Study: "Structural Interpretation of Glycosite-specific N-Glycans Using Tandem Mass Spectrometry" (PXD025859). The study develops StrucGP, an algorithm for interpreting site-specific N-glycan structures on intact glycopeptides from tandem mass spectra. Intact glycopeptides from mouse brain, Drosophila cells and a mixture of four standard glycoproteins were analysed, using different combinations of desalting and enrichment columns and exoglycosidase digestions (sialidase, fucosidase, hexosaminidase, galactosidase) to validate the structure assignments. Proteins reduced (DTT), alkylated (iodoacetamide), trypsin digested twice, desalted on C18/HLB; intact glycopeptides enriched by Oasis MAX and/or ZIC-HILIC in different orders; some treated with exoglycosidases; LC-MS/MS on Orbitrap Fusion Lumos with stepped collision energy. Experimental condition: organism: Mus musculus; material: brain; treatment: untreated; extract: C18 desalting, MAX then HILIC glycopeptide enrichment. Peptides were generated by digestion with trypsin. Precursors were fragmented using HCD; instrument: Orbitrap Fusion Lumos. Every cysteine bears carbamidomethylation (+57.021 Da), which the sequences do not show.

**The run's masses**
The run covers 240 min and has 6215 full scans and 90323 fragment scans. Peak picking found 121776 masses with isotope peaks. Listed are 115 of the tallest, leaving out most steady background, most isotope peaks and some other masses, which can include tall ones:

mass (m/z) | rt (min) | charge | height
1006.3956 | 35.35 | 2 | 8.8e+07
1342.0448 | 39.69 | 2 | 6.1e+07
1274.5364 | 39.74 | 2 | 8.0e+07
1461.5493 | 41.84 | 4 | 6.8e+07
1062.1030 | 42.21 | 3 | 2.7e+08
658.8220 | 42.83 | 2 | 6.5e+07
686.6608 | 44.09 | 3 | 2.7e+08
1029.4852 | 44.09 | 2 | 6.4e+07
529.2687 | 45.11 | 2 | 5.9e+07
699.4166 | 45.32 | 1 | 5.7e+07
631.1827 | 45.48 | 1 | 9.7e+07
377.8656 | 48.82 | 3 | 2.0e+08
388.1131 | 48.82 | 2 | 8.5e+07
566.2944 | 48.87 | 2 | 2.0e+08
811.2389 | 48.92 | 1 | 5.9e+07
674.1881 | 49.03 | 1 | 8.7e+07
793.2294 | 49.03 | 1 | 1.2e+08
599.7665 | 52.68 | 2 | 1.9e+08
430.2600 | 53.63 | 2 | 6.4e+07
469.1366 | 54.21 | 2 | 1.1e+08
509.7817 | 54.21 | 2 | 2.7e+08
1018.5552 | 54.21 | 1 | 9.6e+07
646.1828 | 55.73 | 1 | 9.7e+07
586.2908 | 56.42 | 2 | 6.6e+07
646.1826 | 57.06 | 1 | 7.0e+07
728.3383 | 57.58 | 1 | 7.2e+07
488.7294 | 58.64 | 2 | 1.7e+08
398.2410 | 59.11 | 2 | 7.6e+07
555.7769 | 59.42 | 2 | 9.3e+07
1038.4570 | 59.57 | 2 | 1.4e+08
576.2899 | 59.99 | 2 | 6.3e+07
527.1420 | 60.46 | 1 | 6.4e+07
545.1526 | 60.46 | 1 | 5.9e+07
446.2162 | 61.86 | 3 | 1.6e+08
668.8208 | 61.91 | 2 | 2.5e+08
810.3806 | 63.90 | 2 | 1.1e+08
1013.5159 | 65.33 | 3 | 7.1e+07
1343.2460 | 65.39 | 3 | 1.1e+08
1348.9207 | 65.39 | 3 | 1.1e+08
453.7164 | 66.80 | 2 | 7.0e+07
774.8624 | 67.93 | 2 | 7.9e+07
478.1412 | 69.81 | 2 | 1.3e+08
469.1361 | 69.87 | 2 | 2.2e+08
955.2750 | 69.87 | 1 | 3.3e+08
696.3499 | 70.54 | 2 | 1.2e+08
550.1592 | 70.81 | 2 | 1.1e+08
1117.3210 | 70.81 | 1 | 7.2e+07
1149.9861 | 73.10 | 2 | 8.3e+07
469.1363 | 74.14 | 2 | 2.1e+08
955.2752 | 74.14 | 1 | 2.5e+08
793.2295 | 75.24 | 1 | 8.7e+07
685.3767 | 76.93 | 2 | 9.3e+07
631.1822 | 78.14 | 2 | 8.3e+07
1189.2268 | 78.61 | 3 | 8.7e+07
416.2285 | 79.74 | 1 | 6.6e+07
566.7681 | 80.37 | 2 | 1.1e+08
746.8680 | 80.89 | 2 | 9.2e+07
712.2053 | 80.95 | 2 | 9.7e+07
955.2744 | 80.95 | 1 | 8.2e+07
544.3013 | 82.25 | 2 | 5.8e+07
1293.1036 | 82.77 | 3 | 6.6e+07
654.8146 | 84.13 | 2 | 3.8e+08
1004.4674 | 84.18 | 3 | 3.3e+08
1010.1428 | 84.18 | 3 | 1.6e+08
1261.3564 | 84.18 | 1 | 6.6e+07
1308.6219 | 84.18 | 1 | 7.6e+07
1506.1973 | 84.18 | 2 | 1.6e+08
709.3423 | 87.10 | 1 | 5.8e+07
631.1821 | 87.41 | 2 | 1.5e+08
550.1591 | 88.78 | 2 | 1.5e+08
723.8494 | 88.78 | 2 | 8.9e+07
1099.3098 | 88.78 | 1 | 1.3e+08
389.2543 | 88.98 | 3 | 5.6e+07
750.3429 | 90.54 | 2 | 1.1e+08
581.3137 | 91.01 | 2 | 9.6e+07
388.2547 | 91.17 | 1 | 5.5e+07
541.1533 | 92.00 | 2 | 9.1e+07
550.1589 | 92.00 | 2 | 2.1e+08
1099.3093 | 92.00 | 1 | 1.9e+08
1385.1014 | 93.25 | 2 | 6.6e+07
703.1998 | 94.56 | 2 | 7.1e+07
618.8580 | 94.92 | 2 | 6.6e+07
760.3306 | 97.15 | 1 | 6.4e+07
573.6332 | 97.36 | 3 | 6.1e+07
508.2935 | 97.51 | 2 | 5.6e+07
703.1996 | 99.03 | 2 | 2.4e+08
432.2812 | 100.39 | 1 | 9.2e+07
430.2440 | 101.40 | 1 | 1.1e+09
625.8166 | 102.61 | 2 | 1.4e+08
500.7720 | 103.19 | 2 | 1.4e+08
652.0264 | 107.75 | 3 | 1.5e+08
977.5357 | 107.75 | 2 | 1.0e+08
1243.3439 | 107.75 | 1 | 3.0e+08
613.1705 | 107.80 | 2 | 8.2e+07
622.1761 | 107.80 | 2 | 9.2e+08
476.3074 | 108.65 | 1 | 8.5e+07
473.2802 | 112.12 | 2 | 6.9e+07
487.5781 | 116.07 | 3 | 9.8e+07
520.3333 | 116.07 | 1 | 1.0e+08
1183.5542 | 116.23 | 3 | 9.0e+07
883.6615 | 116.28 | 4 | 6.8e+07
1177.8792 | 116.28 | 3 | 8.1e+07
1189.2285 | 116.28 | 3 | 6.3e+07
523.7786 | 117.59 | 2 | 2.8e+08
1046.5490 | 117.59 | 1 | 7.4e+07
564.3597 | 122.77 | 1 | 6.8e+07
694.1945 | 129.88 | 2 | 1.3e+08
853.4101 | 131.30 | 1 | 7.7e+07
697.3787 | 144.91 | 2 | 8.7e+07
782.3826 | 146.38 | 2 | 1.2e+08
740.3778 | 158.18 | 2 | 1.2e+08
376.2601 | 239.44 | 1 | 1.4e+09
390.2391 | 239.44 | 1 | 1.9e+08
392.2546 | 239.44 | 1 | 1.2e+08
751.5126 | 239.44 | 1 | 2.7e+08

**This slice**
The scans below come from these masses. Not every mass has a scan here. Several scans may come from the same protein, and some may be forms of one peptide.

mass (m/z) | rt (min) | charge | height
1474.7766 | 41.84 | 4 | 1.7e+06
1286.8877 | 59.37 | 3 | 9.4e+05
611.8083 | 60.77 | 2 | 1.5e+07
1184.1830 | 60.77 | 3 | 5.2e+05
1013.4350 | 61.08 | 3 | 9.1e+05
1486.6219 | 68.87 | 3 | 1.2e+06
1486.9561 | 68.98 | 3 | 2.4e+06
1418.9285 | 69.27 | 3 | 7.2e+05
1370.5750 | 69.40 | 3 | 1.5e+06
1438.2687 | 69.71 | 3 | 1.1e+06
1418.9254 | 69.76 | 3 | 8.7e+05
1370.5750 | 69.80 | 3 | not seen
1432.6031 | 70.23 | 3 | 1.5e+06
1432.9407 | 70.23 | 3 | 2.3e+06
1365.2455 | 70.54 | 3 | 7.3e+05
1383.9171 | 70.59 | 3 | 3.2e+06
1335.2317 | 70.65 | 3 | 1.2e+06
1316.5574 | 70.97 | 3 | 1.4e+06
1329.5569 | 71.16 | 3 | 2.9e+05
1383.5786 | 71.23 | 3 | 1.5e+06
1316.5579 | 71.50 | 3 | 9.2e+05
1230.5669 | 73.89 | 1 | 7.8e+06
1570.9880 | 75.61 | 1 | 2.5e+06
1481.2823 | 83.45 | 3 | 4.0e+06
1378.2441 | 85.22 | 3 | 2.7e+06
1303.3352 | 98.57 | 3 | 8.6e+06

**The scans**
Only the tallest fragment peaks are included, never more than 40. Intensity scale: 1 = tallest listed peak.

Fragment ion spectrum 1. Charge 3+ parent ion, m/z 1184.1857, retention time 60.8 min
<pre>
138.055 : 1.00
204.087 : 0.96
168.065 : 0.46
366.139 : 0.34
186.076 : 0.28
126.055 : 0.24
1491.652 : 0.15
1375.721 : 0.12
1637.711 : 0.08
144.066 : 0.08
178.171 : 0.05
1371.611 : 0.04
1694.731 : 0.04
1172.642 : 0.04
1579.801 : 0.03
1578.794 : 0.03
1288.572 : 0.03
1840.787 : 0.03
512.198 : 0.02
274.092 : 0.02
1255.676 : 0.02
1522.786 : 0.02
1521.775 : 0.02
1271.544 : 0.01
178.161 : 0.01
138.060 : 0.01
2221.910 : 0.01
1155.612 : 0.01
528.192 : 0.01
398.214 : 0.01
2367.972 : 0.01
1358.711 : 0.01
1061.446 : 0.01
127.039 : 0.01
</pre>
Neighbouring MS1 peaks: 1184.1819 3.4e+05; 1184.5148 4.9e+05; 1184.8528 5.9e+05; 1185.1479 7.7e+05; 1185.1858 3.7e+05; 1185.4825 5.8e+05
Proposed peptides: no reliable match

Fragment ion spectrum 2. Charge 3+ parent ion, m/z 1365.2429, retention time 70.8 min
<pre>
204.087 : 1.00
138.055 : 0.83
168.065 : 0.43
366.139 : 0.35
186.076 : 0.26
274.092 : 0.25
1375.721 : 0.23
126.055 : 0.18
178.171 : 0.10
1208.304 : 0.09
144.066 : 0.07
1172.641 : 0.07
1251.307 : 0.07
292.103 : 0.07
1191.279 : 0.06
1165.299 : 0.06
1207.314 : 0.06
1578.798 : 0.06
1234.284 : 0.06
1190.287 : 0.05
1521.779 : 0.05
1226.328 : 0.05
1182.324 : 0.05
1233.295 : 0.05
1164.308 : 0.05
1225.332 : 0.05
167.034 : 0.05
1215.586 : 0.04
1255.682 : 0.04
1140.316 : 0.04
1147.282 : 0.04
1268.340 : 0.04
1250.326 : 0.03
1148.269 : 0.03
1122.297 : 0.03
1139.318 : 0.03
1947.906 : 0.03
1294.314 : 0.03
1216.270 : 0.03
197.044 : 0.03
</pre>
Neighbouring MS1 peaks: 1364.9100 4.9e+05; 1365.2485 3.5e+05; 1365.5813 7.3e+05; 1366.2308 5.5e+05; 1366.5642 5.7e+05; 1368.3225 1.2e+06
Proposed peptides: no reliable match

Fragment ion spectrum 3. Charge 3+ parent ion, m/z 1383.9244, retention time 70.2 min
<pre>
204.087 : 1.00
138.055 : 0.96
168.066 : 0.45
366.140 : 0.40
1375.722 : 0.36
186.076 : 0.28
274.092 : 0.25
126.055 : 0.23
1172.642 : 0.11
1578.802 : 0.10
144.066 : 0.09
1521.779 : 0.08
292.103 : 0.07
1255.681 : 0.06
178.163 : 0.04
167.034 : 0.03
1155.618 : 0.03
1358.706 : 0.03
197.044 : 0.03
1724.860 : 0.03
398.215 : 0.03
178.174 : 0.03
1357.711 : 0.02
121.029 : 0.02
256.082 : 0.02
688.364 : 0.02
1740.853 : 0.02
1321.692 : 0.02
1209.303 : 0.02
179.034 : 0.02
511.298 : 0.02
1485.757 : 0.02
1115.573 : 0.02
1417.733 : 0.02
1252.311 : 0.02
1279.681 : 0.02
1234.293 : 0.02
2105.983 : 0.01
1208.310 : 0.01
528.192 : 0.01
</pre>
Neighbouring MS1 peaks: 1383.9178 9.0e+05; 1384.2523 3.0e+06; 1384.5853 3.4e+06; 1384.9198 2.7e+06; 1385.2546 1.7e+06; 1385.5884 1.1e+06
Proposed peptides:
1. LVNSTFLHNK carrying about 2977 Da of N-glycan of unsettled composition	90%
Source protein: Synaptic vesicle glycoprotein 2A (Sv2a, Q9JIS5)
Peak annotations: 138.055: HexNAc fragment | 144.066: HexNAc fragment | 168.066: HexNAc-2H2O | 186.076: HexNAc-H2O | 204.087: HexNAc | 274.092: NeuAc-H2O | 292.103: NeuAc | 366.140: HexHexNAc | 398.215: y3 | 511.298: y4 | 528.192: Hex2HexNAc | 688.364: Y1^2 | 1172.642: Y0 | 1375.722: Y1 | 1521.779: Y1+Fuc | 1578.802: Y2 | 1724.860: Y2+Fuc | 1740.853: Y3

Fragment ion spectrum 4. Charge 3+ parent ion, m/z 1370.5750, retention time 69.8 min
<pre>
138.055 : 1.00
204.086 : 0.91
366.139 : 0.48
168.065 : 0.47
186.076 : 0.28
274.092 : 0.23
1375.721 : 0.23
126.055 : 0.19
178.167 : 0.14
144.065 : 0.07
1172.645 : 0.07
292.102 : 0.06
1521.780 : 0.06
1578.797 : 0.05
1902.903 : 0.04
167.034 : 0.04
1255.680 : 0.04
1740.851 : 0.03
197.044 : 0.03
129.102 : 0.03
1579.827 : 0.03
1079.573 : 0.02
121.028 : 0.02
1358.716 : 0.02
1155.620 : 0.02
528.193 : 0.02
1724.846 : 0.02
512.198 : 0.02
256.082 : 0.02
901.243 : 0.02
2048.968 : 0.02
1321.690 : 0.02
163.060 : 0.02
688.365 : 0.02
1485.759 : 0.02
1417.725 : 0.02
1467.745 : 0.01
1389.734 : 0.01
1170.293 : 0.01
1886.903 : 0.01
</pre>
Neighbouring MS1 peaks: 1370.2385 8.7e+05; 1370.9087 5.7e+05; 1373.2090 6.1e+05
Proposed peptides: unknown

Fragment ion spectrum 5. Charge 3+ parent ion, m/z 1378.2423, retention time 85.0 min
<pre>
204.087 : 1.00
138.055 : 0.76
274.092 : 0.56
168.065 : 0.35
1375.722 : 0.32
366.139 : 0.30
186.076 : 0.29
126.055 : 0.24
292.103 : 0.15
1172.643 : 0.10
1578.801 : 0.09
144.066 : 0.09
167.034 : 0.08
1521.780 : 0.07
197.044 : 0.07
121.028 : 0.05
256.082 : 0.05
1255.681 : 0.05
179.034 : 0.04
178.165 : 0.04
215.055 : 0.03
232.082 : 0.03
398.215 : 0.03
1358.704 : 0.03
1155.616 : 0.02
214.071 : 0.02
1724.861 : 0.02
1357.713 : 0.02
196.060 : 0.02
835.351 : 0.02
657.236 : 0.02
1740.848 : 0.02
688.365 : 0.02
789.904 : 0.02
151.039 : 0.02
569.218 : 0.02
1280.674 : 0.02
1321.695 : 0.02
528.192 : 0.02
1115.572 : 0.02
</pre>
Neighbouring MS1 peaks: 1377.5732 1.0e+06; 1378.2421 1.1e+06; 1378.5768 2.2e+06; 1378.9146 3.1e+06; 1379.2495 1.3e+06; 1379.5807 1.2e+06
Proposed peptides: unknown

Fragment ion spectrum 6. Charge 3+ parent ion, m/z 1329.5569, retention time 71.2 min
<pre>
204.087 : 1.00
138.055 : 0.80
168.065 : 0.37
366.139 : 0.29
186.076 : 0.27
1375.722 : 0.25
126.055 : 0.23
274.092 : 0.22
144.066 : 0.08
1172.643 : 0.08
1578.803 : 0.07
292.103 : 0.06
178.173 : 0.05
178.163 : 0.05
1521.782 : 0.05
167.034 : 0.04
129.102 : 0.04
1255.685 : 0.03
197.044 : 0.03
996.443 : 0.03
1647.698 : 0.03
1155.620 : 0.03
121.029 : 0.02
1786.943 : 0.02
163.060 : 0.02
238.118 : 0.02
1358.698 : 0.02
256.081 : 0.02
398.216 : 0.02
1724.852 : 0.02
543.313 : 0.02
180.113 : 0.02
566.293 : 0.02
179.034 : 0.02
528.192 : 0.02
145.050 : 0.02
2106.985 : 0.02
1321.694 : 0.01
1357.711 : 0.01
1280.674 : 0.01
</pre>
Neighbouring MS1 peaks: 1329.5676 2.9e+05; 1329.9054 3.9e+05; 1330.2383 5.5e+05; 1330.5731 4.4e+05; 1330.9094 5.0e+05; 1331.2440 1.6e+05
Proposed peptides: not identified

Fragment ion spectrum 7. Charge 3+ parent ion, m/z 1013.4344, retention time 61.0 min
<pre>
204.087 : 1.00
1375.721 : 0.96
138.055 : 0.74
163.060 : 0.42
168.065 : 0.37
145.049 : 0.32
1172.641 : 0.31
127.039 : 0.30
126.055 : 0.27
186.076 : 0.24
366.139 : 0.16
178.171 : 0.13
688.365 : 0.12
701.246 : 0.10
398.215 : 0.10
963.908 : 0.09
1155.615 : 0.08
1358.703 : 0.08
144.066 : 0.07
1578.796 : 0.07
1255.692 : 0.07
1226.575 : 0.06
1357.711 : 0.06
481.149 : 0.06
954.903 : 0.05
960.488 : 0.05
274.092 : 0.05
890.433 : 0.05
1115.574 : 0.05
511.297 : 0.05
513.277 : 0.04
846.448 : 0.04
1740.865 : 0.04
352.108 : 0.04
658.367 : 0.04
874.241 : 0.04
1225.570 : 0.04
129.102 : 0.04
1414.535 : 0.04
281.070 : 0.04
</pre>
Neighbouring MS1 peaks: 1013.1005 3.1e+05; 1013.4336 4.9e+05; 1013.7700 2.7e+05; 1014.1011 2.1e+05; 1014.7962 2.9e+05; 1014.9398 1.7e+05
Proposed peptides:
1. LVN[Glycan:HexNAc2Hex9]STFLHNK selected as M+1	90%
Source protein: Synaptic vesicle glycoprotein 2A (Sv2a, Q9JIS5)
Peak annotations: 129.102: y1-H2O | 138.055: HexNAc fragment | 144.066: HexNAc fragment | 168.065: HexNAc-2H2O | 186.076: HexNAc-H2O | 204.087: HexNAc | 366.139: HexHexNAc | 398.215: y3 | 511.297: y4 | 658.367: y5 | 688.365: Y1^2 | 846.448: y7 | 960.488: y8 | 1172.641: Y0 | 1375.721: Y1 | 1578.796: Y2 | 1740.865: Y3

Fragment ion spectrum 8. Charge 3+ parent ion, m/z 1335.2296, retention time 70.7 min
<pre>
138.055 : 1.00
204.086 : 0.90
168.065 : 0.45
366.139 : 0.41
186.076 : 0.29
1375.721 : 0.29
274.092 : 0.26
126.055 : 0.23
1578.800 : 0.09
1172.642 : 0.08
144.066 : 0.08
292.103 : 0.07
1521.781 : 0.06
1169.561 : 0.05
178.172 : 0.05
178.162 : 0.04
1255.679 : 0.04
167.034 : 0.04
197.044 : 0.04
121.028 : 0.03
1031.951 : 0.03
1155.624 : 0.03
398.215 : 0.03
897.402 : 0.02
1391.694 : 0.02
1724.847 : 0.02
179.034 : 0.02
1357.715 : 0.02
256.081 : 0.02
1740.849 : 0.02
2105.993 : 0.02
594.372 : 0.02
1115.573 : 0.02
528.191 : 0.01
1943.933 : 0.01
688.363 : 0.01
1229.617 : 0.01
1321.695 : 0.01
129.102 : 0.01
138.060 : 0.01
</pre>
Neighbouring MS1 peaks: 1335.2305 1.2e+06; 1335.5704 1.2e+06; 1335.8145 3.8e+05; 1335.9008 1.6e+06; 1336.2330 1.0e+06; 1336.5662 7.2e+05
Proposed peptides: not identified

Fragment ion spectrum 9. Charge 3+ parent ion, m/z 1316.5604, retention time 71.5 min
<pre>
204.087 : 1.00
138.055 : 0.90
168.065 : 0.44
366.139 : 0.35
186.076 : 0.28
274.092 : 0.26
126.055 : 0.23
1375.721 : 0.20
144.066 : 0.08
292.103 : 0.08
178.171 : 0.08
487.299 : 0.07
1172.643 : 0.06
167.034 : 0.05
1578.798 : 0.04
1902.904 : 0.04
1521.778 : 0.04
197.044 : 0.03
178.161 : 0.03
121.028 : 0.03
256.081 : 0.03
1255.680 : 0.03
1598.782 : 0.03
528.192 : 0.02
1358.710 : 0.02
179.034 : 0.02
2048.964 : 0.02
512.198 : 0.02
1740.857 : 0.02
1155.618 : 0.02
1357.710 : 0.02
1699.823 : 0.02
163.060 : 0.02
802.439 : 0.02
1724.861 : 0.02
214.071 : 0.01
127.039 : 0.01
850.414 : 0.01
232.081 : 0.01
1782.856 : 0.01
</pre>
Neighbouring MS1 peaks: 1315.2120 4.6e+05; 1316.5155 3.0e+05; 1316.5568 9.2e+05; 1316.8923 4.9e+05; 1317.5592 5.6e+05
Proposed peptides: no peptide assigned

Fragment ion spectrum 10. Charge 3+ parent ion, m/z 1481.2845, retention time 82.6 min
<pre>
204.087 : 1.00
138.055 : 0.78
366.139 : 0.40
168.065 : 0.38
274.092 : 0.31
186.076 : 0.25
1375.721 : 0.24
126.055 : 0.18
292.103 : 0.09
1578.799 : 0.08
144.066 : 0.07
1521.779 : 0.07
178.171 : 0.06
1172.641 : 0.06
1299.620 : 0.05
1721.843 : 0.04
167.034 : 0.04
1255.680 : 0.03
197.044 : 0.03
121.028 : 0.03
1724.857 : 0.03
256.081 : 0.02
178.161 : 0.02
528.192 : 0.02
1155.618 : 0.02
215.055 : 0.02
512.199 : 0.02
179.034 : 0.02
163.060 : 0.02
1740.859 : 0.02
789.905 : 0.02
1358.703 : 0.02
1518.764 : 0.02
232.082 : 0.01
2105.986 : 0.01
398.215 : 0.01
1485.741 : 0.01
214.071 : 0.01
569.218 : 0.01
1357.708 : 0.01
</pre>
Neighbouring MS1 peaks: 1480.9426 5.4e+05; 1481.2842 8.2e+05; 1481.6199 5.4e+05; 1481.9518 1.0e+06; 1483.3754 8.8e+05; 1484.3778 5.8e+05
Proposed peptides: no peptide assigned

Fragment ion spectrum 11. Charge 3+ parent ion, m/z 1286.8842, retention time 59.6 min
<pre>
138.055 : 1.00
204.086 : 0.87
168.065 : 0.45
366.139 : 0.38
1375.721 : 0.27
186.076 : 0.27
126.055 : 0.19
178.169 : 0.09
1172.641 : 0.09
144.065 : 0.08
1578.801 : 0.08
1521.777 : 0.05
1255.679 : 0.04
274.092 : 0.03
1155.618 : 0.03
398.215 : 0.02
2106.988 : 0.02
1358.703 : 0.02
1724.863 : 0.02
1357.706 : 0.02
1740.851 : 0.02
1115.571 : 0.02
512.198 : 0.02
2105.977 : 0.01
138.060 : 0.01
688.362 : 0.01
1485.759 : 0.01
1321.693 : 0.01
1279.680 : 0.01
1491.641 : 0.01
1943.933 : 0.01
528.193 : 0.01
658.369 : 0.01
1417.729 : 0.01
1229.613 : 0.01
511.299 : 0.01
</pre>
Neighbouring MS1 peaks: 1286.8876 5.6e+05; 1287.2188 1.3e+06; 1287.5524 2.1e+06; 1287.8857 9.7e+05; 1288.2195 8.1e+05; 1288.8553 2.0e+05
Proposed peptides:
1. LVNSTFLHNK with an N-glycan of about 2686 Da, composition not settled	90%
Source protein: Synaptic vesicle glycoprotein 2A (Sv2a, Q9JIS5)
Peak annotations: 138.055: HexNAc fragment | 144.065: HexNAc fragment | 168.065: HexNAc-2H2O | 186.076: HexNAc-H2O | 204.086: HexNAc | 366.139: HexHexNAc | 398.215: y3 | 511.299: y4 | 512.198: HexHexNAcFuc | 528.193: Hex2HexNAc | 658.369: y5 | 688.362: Y1^2 | 1172.641: Y0 | 1375.721: Y1 | 1521.777: Y1+Fuc | 1578.801: Y2 | 1724.863: Y2+Fuc | 1740.851: Y3

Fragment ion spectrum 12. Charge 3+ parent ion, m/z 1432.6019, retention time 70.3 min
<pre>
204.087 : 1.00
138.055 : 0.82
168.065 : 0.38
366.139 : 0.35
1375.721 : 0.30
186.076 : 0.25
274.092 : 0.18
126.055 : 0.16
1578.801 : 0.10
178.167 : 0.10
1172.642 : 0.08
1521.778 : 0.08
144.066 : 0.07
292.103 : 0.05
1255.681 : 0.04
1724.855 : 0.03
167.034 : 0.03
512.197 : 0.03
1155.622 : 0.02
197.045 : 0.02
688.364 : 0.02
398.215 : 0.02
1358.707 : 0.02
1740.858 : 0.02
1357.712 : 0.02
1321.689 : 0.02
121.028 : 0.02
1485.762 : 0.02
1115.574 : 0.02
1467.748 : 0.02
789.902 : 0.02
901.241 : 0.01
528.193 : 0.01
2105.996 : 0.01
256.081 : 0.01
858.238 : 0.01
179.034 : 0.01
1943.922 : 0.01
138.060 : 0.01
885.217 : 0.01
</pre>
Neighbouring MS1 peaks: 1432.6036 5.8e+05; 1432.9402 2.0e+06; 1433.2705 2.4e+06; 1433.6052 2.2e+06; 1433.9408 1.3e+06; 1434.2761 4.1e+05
Proposed peptides: not identified

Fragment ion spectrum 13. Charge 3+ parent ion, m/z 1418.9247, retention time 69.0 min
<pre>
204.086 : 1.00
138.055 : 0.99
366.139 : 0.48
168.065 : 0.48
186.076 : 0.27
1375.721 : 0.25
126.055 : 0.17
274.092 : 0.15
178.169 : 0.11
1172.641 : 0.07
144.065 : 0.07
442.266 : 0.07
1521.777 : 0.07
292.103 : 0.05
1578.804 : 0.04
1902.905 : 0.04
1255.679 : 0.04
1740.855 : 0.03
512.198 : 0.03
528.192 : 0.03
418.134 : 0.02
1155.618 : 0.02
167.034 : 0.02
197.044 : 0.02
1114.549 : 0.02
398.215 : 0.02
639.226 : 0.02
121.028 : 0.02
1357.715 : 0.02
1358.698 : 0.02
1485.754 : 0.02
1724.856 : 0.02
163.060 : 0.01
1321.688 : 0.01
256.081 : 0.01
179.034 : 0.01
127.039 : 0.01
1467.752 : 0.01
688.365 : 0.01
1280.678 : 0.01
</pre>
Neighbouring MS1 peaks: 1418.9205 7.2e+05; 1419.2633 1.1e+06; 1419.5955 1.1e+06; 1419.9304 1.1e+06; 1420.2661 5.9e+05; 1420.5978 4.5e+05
Proposed peptides: none found

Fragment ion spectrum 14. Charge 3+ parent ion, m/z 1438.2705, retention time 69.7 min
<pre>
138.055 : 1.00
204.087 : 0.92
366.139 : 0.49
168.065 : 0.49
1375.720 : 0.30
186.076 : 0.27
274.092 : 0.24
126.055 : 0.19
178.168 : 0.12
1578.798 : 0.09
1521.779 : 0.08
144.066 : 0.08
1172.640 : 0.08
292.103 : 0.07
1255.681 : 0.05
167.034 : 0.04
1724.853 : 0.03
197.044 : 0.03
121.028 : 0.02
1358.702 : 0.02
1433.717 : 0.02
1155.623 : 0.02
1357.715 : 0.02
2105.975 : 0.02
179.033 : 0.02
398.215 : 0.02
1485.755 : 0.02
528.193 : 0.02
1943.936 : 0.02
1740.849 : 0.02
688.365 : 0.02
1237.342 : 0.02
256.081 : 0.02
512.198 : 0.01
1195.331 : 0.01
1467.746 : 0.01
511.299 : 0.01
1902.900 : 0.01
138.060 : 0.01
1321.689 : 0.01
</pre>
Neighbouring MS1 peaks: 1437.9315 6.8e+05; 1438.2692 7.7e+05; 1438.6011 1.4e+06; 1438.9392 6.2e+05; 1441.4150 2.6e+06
Proposed peptides:
1. LVNSTFLHNK carrying about 3139 Da of N-glycan of unsettled composition, taking the precursor as the M+1 isotope peak	90%
Source protein: Synaptic vesicle glycoprotein 2A (Sv2a, Q9JIS5)
Peak annotations: 138.055: HexNAc fragment | 144.066: HexNAc fragment | 168.065: HexNAc-2H2O | 186.076: HexNAc-H2O | 204.087: HexNAc | 274.092: NeuAc-H2O | 292.103: NeuAc | 366.139: HexHexNAc | 398.215: y3 | 511.299: y4 | 512.198: HexHexNAcFuc | 528.193: Hex2HexNAc | 688.365: Y1^2 | 1172.640: Y0 | 1375.720: Y1 | 1521.779: Y1+Fuc | 1578.798: Y2 | 1724.853: Y2+Fuc | 1740.849: Y3 | 1902.900: Y4

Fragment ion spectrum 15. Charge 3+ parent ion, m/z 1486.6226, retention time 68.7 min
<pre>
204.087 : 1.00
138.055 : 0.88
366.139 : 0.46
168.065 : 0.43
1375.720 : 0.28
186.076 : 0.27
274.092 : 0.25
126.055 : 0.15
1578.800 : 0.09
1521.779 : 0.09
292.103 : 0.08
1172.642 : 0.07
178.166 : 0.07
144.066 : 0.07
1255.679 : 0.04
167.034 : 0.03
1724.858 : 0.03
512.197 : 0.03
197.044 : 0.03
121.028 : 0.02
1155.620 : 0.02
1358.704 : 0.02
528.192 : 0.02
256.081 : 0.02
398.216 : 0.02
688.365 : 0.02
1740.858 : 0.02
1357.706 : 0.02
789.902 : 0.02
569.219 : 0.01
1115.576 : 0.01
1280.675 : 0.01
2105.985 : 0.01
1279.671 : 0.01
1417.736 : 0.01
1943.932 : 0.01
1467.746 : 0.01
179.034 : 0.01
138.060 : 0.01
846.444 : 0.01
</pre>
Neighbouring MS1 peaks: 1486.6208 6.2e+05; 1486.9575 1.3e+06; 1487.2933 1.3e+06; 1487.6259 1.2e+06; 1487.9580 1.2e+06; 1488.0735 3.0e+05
Proposed peptides:
1. LVNSTFLHNK with an N-glycan of about 3285 Da, composition not settled	90%
Source protein: Synaptic vesicle glycoprotein 2A (Sv2a, Q9JIS5)
Peak annotations: 138.055: HexNAc fragment | 144.066: HexNAc fragment | 168.065: HexNAc-2H2O | 186.076: HexNAc-H2O | 204.087: HexNAc | 274.092: NeuAc-H2O | 292.103: NeuAc | 366.139: HexHexNAc | 398.216: y3 | 512.197: HexHexNAcFuc | 528.192: Hex2HexNAc | 688.365: Y1^2 | 789.902: Y2^2 | 846.444: y7 | 1172.642: Y0 | 1375.720: Y1 | 1521.779: Y1+Fuc | 1578.800: Y2 | 1724.858: Y2+Fuc | 1740.858: Y3

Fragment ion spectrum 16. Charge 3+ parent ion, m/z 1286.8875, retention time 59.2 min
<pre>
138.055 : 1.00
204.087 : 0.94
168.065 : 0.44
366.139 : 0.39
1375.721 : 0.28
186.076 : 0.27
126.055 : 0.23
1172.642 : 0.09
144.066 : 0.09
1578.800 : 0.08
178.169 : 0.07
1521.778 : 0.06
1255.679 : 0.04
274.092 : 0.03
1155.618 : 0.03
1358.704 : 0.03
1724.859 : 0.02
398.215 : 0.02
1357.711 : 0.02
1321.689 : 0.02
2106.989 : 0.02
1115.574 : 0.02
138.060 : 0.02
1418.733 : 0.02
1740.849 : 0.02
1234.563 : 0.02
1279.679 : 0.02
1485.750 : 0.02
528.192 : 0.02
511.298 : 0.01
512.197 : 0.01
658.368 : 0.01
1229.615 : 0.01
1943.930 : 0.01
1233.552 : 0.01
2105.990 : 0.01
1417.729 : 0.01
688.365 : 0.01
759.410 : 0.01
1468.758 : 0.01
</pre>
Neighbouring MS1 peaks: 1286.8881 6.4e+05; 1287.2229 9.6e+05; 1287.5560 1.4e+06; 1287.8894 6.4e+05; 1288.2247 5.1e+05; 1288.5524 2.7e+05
Proposed peptides:
1. LVNSTFLHNK carrying about 2686 Da of N-glycan of unsettled composition	90%
Source protein: Synaptic vesicle glycoprotein 2A (Sv2a, Q9JIS5)
Peak annotations: 138.055: HexNAc fragment | 144.066: HexNAc fragment | 168.065: HexNAc-2H2O | 186.076: HexNAc-H2O | 204.087: HexNAc | 366.139: HexHexNAc | 398.215: y3 | 511.298: y4 | 512.197: HexHexNAcFuc | 528.192: Hex2HexNAc | 658.368: y5 | 688.365: Y1^2 | 759.410: y6 | 1172.642: Y0 | 1375.721: Y1 | 1521.778: Y1+Fuc | 1578.800: Y2 | 1724.859: Y2+Fuc | 1740.849: Y3

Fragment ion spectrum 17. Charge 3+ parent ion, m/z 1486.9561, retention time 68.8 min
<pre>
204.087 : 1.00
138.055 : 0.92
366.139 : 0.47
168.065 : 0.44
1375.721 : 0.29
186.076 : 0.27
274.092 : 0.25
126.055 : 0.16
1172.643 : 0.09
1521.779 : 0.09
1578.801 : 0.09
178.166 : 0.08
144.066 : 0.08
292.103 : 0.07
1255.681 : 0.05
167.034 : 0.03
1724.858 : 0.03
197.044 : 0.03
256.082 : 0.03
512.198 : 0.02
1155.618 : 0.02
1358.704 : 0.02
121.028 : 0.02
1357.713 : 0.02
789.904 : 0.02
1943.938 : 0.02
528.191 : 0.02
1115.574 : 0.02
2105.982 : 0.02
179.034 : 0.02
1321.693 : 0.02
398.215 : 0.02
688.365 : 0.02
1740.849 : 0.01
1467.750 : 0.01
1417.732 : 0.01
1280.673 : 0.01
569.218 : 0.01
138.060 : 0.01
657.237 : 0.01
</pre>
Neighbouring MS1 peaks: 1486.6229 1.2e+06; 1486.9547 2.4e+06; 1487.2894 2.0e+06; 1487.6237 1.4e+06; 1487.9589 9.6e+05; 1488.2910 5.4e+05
Proposed peptides: no peptide assigned

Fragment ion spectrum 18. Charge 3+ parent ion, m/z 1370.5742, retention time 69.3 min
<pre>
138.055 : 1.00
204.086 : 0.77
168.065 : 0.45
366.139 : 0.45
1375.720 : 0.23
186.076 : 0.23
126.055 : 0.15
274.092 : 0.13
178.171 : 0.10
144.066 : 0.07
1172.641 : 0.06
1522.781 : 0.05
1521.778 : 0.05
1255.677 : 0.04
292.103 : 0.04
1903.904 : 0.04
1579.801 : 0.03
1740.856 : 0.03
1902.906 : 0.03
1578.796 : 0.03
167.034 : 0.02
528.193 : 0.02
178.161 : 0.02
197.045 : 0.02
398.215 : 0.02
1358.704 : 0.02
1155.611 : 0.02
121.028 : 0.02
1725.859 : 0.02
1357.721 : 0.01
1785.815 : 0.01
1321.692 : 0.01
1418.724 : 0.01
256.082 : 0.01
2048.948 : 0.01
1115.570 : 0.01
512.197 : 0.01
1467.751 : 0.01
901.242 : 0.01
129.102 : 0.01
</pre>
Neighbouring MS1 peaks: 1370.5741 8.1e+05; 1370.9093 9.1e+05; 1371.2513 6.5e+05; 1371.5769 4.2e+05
Proposed peptides: none found

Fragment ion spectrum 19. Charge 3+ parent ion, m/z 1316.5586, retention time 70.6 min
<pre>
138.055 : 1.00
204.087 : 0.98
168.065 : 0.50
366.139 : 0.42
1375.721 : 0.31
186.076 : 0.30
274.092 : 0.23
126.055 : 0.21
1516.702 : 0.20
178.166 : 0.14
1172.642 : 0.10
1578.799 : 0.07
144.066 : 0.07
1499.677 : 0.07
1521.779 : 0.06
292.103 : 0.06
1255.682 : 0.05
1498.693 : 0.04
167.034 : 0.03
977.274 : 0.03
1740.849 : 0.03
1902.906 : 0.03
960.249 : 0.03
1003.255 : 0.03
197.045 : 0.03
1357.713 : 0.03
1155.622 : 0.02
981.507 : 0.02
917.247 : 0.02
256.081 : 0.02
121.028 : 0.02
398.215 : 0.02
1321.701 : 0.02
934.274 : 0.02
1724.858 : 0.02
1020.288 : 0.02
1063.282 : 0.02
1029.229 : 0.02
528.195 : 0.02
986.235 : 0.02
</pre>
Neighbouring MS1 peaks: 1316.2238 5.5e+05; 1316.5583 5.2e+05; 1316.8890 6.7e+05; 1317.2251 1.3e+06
Proposed peptides: unknown

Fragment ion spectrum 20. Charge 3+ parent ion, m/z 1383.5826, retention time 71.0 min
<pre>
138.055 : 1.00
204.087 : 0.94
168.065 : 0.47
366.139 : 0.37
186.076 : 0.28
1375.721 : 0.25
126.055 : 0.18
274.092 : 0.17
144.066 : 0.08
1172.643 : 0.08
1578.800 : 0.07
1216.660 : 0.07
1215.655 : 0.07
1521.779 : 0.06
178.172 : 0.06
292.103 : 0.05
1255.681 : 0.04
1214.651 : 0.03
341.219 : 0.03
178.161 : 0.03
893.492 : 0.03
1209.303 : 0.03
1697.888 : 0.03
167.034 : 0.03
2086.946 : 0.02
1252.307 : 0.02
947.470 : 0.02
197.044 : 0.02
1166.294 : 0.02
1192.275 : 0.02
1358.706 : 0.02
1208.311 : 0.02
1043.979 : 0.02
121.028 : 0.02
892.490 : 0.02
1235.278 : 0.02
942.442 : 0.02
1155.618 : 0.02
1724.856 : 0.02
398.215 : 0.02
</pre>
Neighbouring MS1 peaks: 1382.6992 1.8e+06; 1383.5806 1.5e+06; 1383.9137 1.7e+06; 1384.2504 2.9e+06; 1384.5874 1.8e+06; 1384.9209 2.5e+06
Proposed peptides: unknown

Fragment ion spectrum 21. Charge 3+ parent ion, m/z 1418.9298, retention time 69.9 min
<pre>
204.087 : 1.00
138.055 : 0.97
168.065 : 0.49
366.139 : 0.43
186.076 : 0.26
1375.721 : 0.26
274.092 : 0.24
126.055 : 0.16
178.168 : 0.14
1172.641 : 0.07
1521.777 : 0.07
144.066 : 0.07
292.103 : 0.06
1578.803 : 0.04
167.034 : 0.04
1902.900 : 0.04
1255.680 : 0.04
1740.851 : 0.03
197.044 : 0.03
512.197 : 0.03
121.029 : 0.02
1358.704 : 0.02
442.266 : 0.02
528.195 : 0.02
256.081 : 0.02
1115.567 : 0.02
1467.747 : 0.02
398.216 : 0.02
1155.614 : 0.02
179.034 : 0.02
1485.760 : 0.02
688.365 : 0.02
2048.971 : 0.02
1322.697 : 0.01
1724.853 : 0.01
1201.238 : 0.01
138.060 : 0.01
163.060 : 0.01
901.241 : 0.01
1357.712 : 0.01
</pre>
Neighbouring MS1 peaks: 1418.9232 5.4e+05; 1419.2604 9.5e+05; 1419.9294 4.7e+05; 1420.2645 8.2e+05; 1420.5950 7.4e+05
Proposed peptides: no reliable match

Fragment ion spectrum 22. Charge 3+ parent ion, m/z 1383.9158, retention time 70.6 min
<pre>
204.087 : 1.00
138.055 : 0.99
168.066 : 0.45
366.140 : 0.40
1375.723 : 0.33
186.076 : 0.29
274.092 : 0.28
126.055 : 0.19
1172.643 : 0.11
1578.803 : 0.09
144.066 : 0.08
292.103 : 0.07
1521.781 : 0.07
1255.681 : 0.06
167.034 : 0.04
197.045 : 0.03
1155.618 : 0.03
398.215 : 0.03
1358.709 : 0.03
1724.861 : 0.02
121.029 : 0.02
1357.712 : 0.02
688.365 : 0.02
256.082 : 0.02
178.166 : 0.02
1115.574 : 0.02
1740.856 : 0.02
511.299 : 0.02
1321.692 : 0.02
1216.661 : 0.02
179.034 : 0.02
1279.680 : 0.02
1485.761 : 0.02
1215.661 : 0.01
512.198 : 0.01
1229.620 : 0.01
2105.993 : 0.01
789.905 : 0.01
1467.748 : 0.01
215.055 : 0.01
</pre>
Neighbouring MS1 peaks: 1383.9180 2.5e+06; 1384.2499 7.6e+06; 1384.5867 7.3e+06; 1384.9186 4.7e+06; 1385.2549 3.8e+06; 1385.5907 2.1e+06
Proposed peptides:
1. LVNSTFLHNK plus an N-glycan near 2977 Da; its composition is open	90%
Source protein: Synaptic vesicle glycoprotein 2A (Sv2a, Q9JIS5)
Peak annotations: 138.055: HexNAc fragment | 144.066: HexNAc fragment | 168.066: HexNAc-2H2O | 186.076: HexNAc-H2O | 204.087: HexNAc | 274.092: NeuAc-H2O | 292.103: NeuAc | 366.140: HexHexNAc | 398.215: y3 | 511.299: y4 | 512.198: HexHexNAcFuc | 688.365: Y1^2 | 789.905: Y2^2 | 1172.643: Y0 | 1375.723: Y1 | 1521.781: Y1+Fuc | 1578.803: Y2 | 1724.861: Y2+Fuc | 1740.856: Y3

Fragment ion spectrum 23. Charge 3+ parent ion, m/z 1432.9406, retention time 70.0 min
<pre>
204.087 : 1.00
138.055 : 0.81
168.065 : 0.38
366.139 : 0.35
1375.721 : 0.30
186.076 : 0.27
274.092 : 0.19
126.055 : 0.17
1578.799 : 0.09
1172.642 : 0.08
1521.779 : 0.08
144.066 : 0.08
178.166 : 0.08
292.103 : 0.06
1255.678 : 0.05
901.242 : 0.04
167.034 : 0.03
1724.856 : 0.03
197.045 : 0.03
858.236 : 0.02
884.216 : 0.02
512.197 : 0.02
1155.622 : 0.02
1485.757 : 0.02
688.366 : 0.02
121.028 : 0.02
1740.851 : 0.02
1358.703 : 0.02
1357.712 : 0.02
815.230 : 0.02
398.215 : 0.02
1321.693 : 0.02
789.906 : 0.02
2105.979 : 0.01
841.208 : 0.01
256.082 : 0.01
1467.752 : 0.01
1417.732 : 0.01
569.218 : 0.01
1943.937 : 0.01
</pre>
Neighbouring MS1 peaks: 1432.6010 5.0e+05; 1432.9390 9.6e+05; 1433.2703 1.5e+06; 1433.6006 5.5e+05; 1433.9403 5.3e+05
Proposed peptides: no reliable match

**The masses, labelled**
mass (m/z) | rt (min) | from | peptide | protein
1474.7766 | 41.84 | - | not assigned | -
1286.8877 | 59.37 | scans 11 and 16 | LVNSTFLHNK with an N-glycan of about 2686 Da, composition not settled | Sv2a
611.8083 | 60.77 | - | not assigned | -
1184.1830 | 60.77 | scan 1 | not assigned | -
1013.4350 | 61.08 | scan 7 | LVN[Glycan:HexNAc2Hex9]STFLHNK selected as M+1 | Sv2a
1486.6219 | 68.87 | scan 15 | LVNSTFLHNK plus an N-glycan near 3285 Da; its composition is open | Sv2a
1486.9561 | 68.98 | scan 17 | not assigned | -
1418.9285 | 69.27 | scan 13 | not assigned | -
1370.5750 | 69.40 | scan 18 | not assigned | -
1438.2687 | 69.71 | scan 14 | LVNSTFLHNK with an N-glycan of about 3139 Da, composition not settled, taking the precursor as the M+1 isotope peak | Sv2a
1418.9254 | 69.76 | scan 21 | not assigned | -
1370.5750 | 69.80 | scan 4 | not assigned | -
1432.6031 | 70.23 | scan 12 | not assigned | -
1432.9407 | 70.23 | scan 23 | not assigned | -
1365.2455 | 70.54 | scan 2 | not assigned | -
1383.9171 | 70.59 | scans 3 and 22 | LVNSTFLHNK carrying about 2977 Da of N-glycan of unsettled composition | Sv2a
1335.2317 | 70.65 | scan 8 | not assigned | -
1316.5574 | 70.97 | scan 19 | not assigned | -
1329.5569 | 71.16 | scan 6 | not assigned | -
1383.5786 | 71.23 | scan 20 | not assigned | -
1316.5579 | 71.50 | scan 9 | not assigned | -
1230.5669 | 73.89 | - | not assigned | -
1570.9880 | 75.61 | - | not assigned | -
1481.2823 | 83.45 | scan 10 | not assigned | -
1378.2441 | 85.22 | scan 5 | not assigned | -
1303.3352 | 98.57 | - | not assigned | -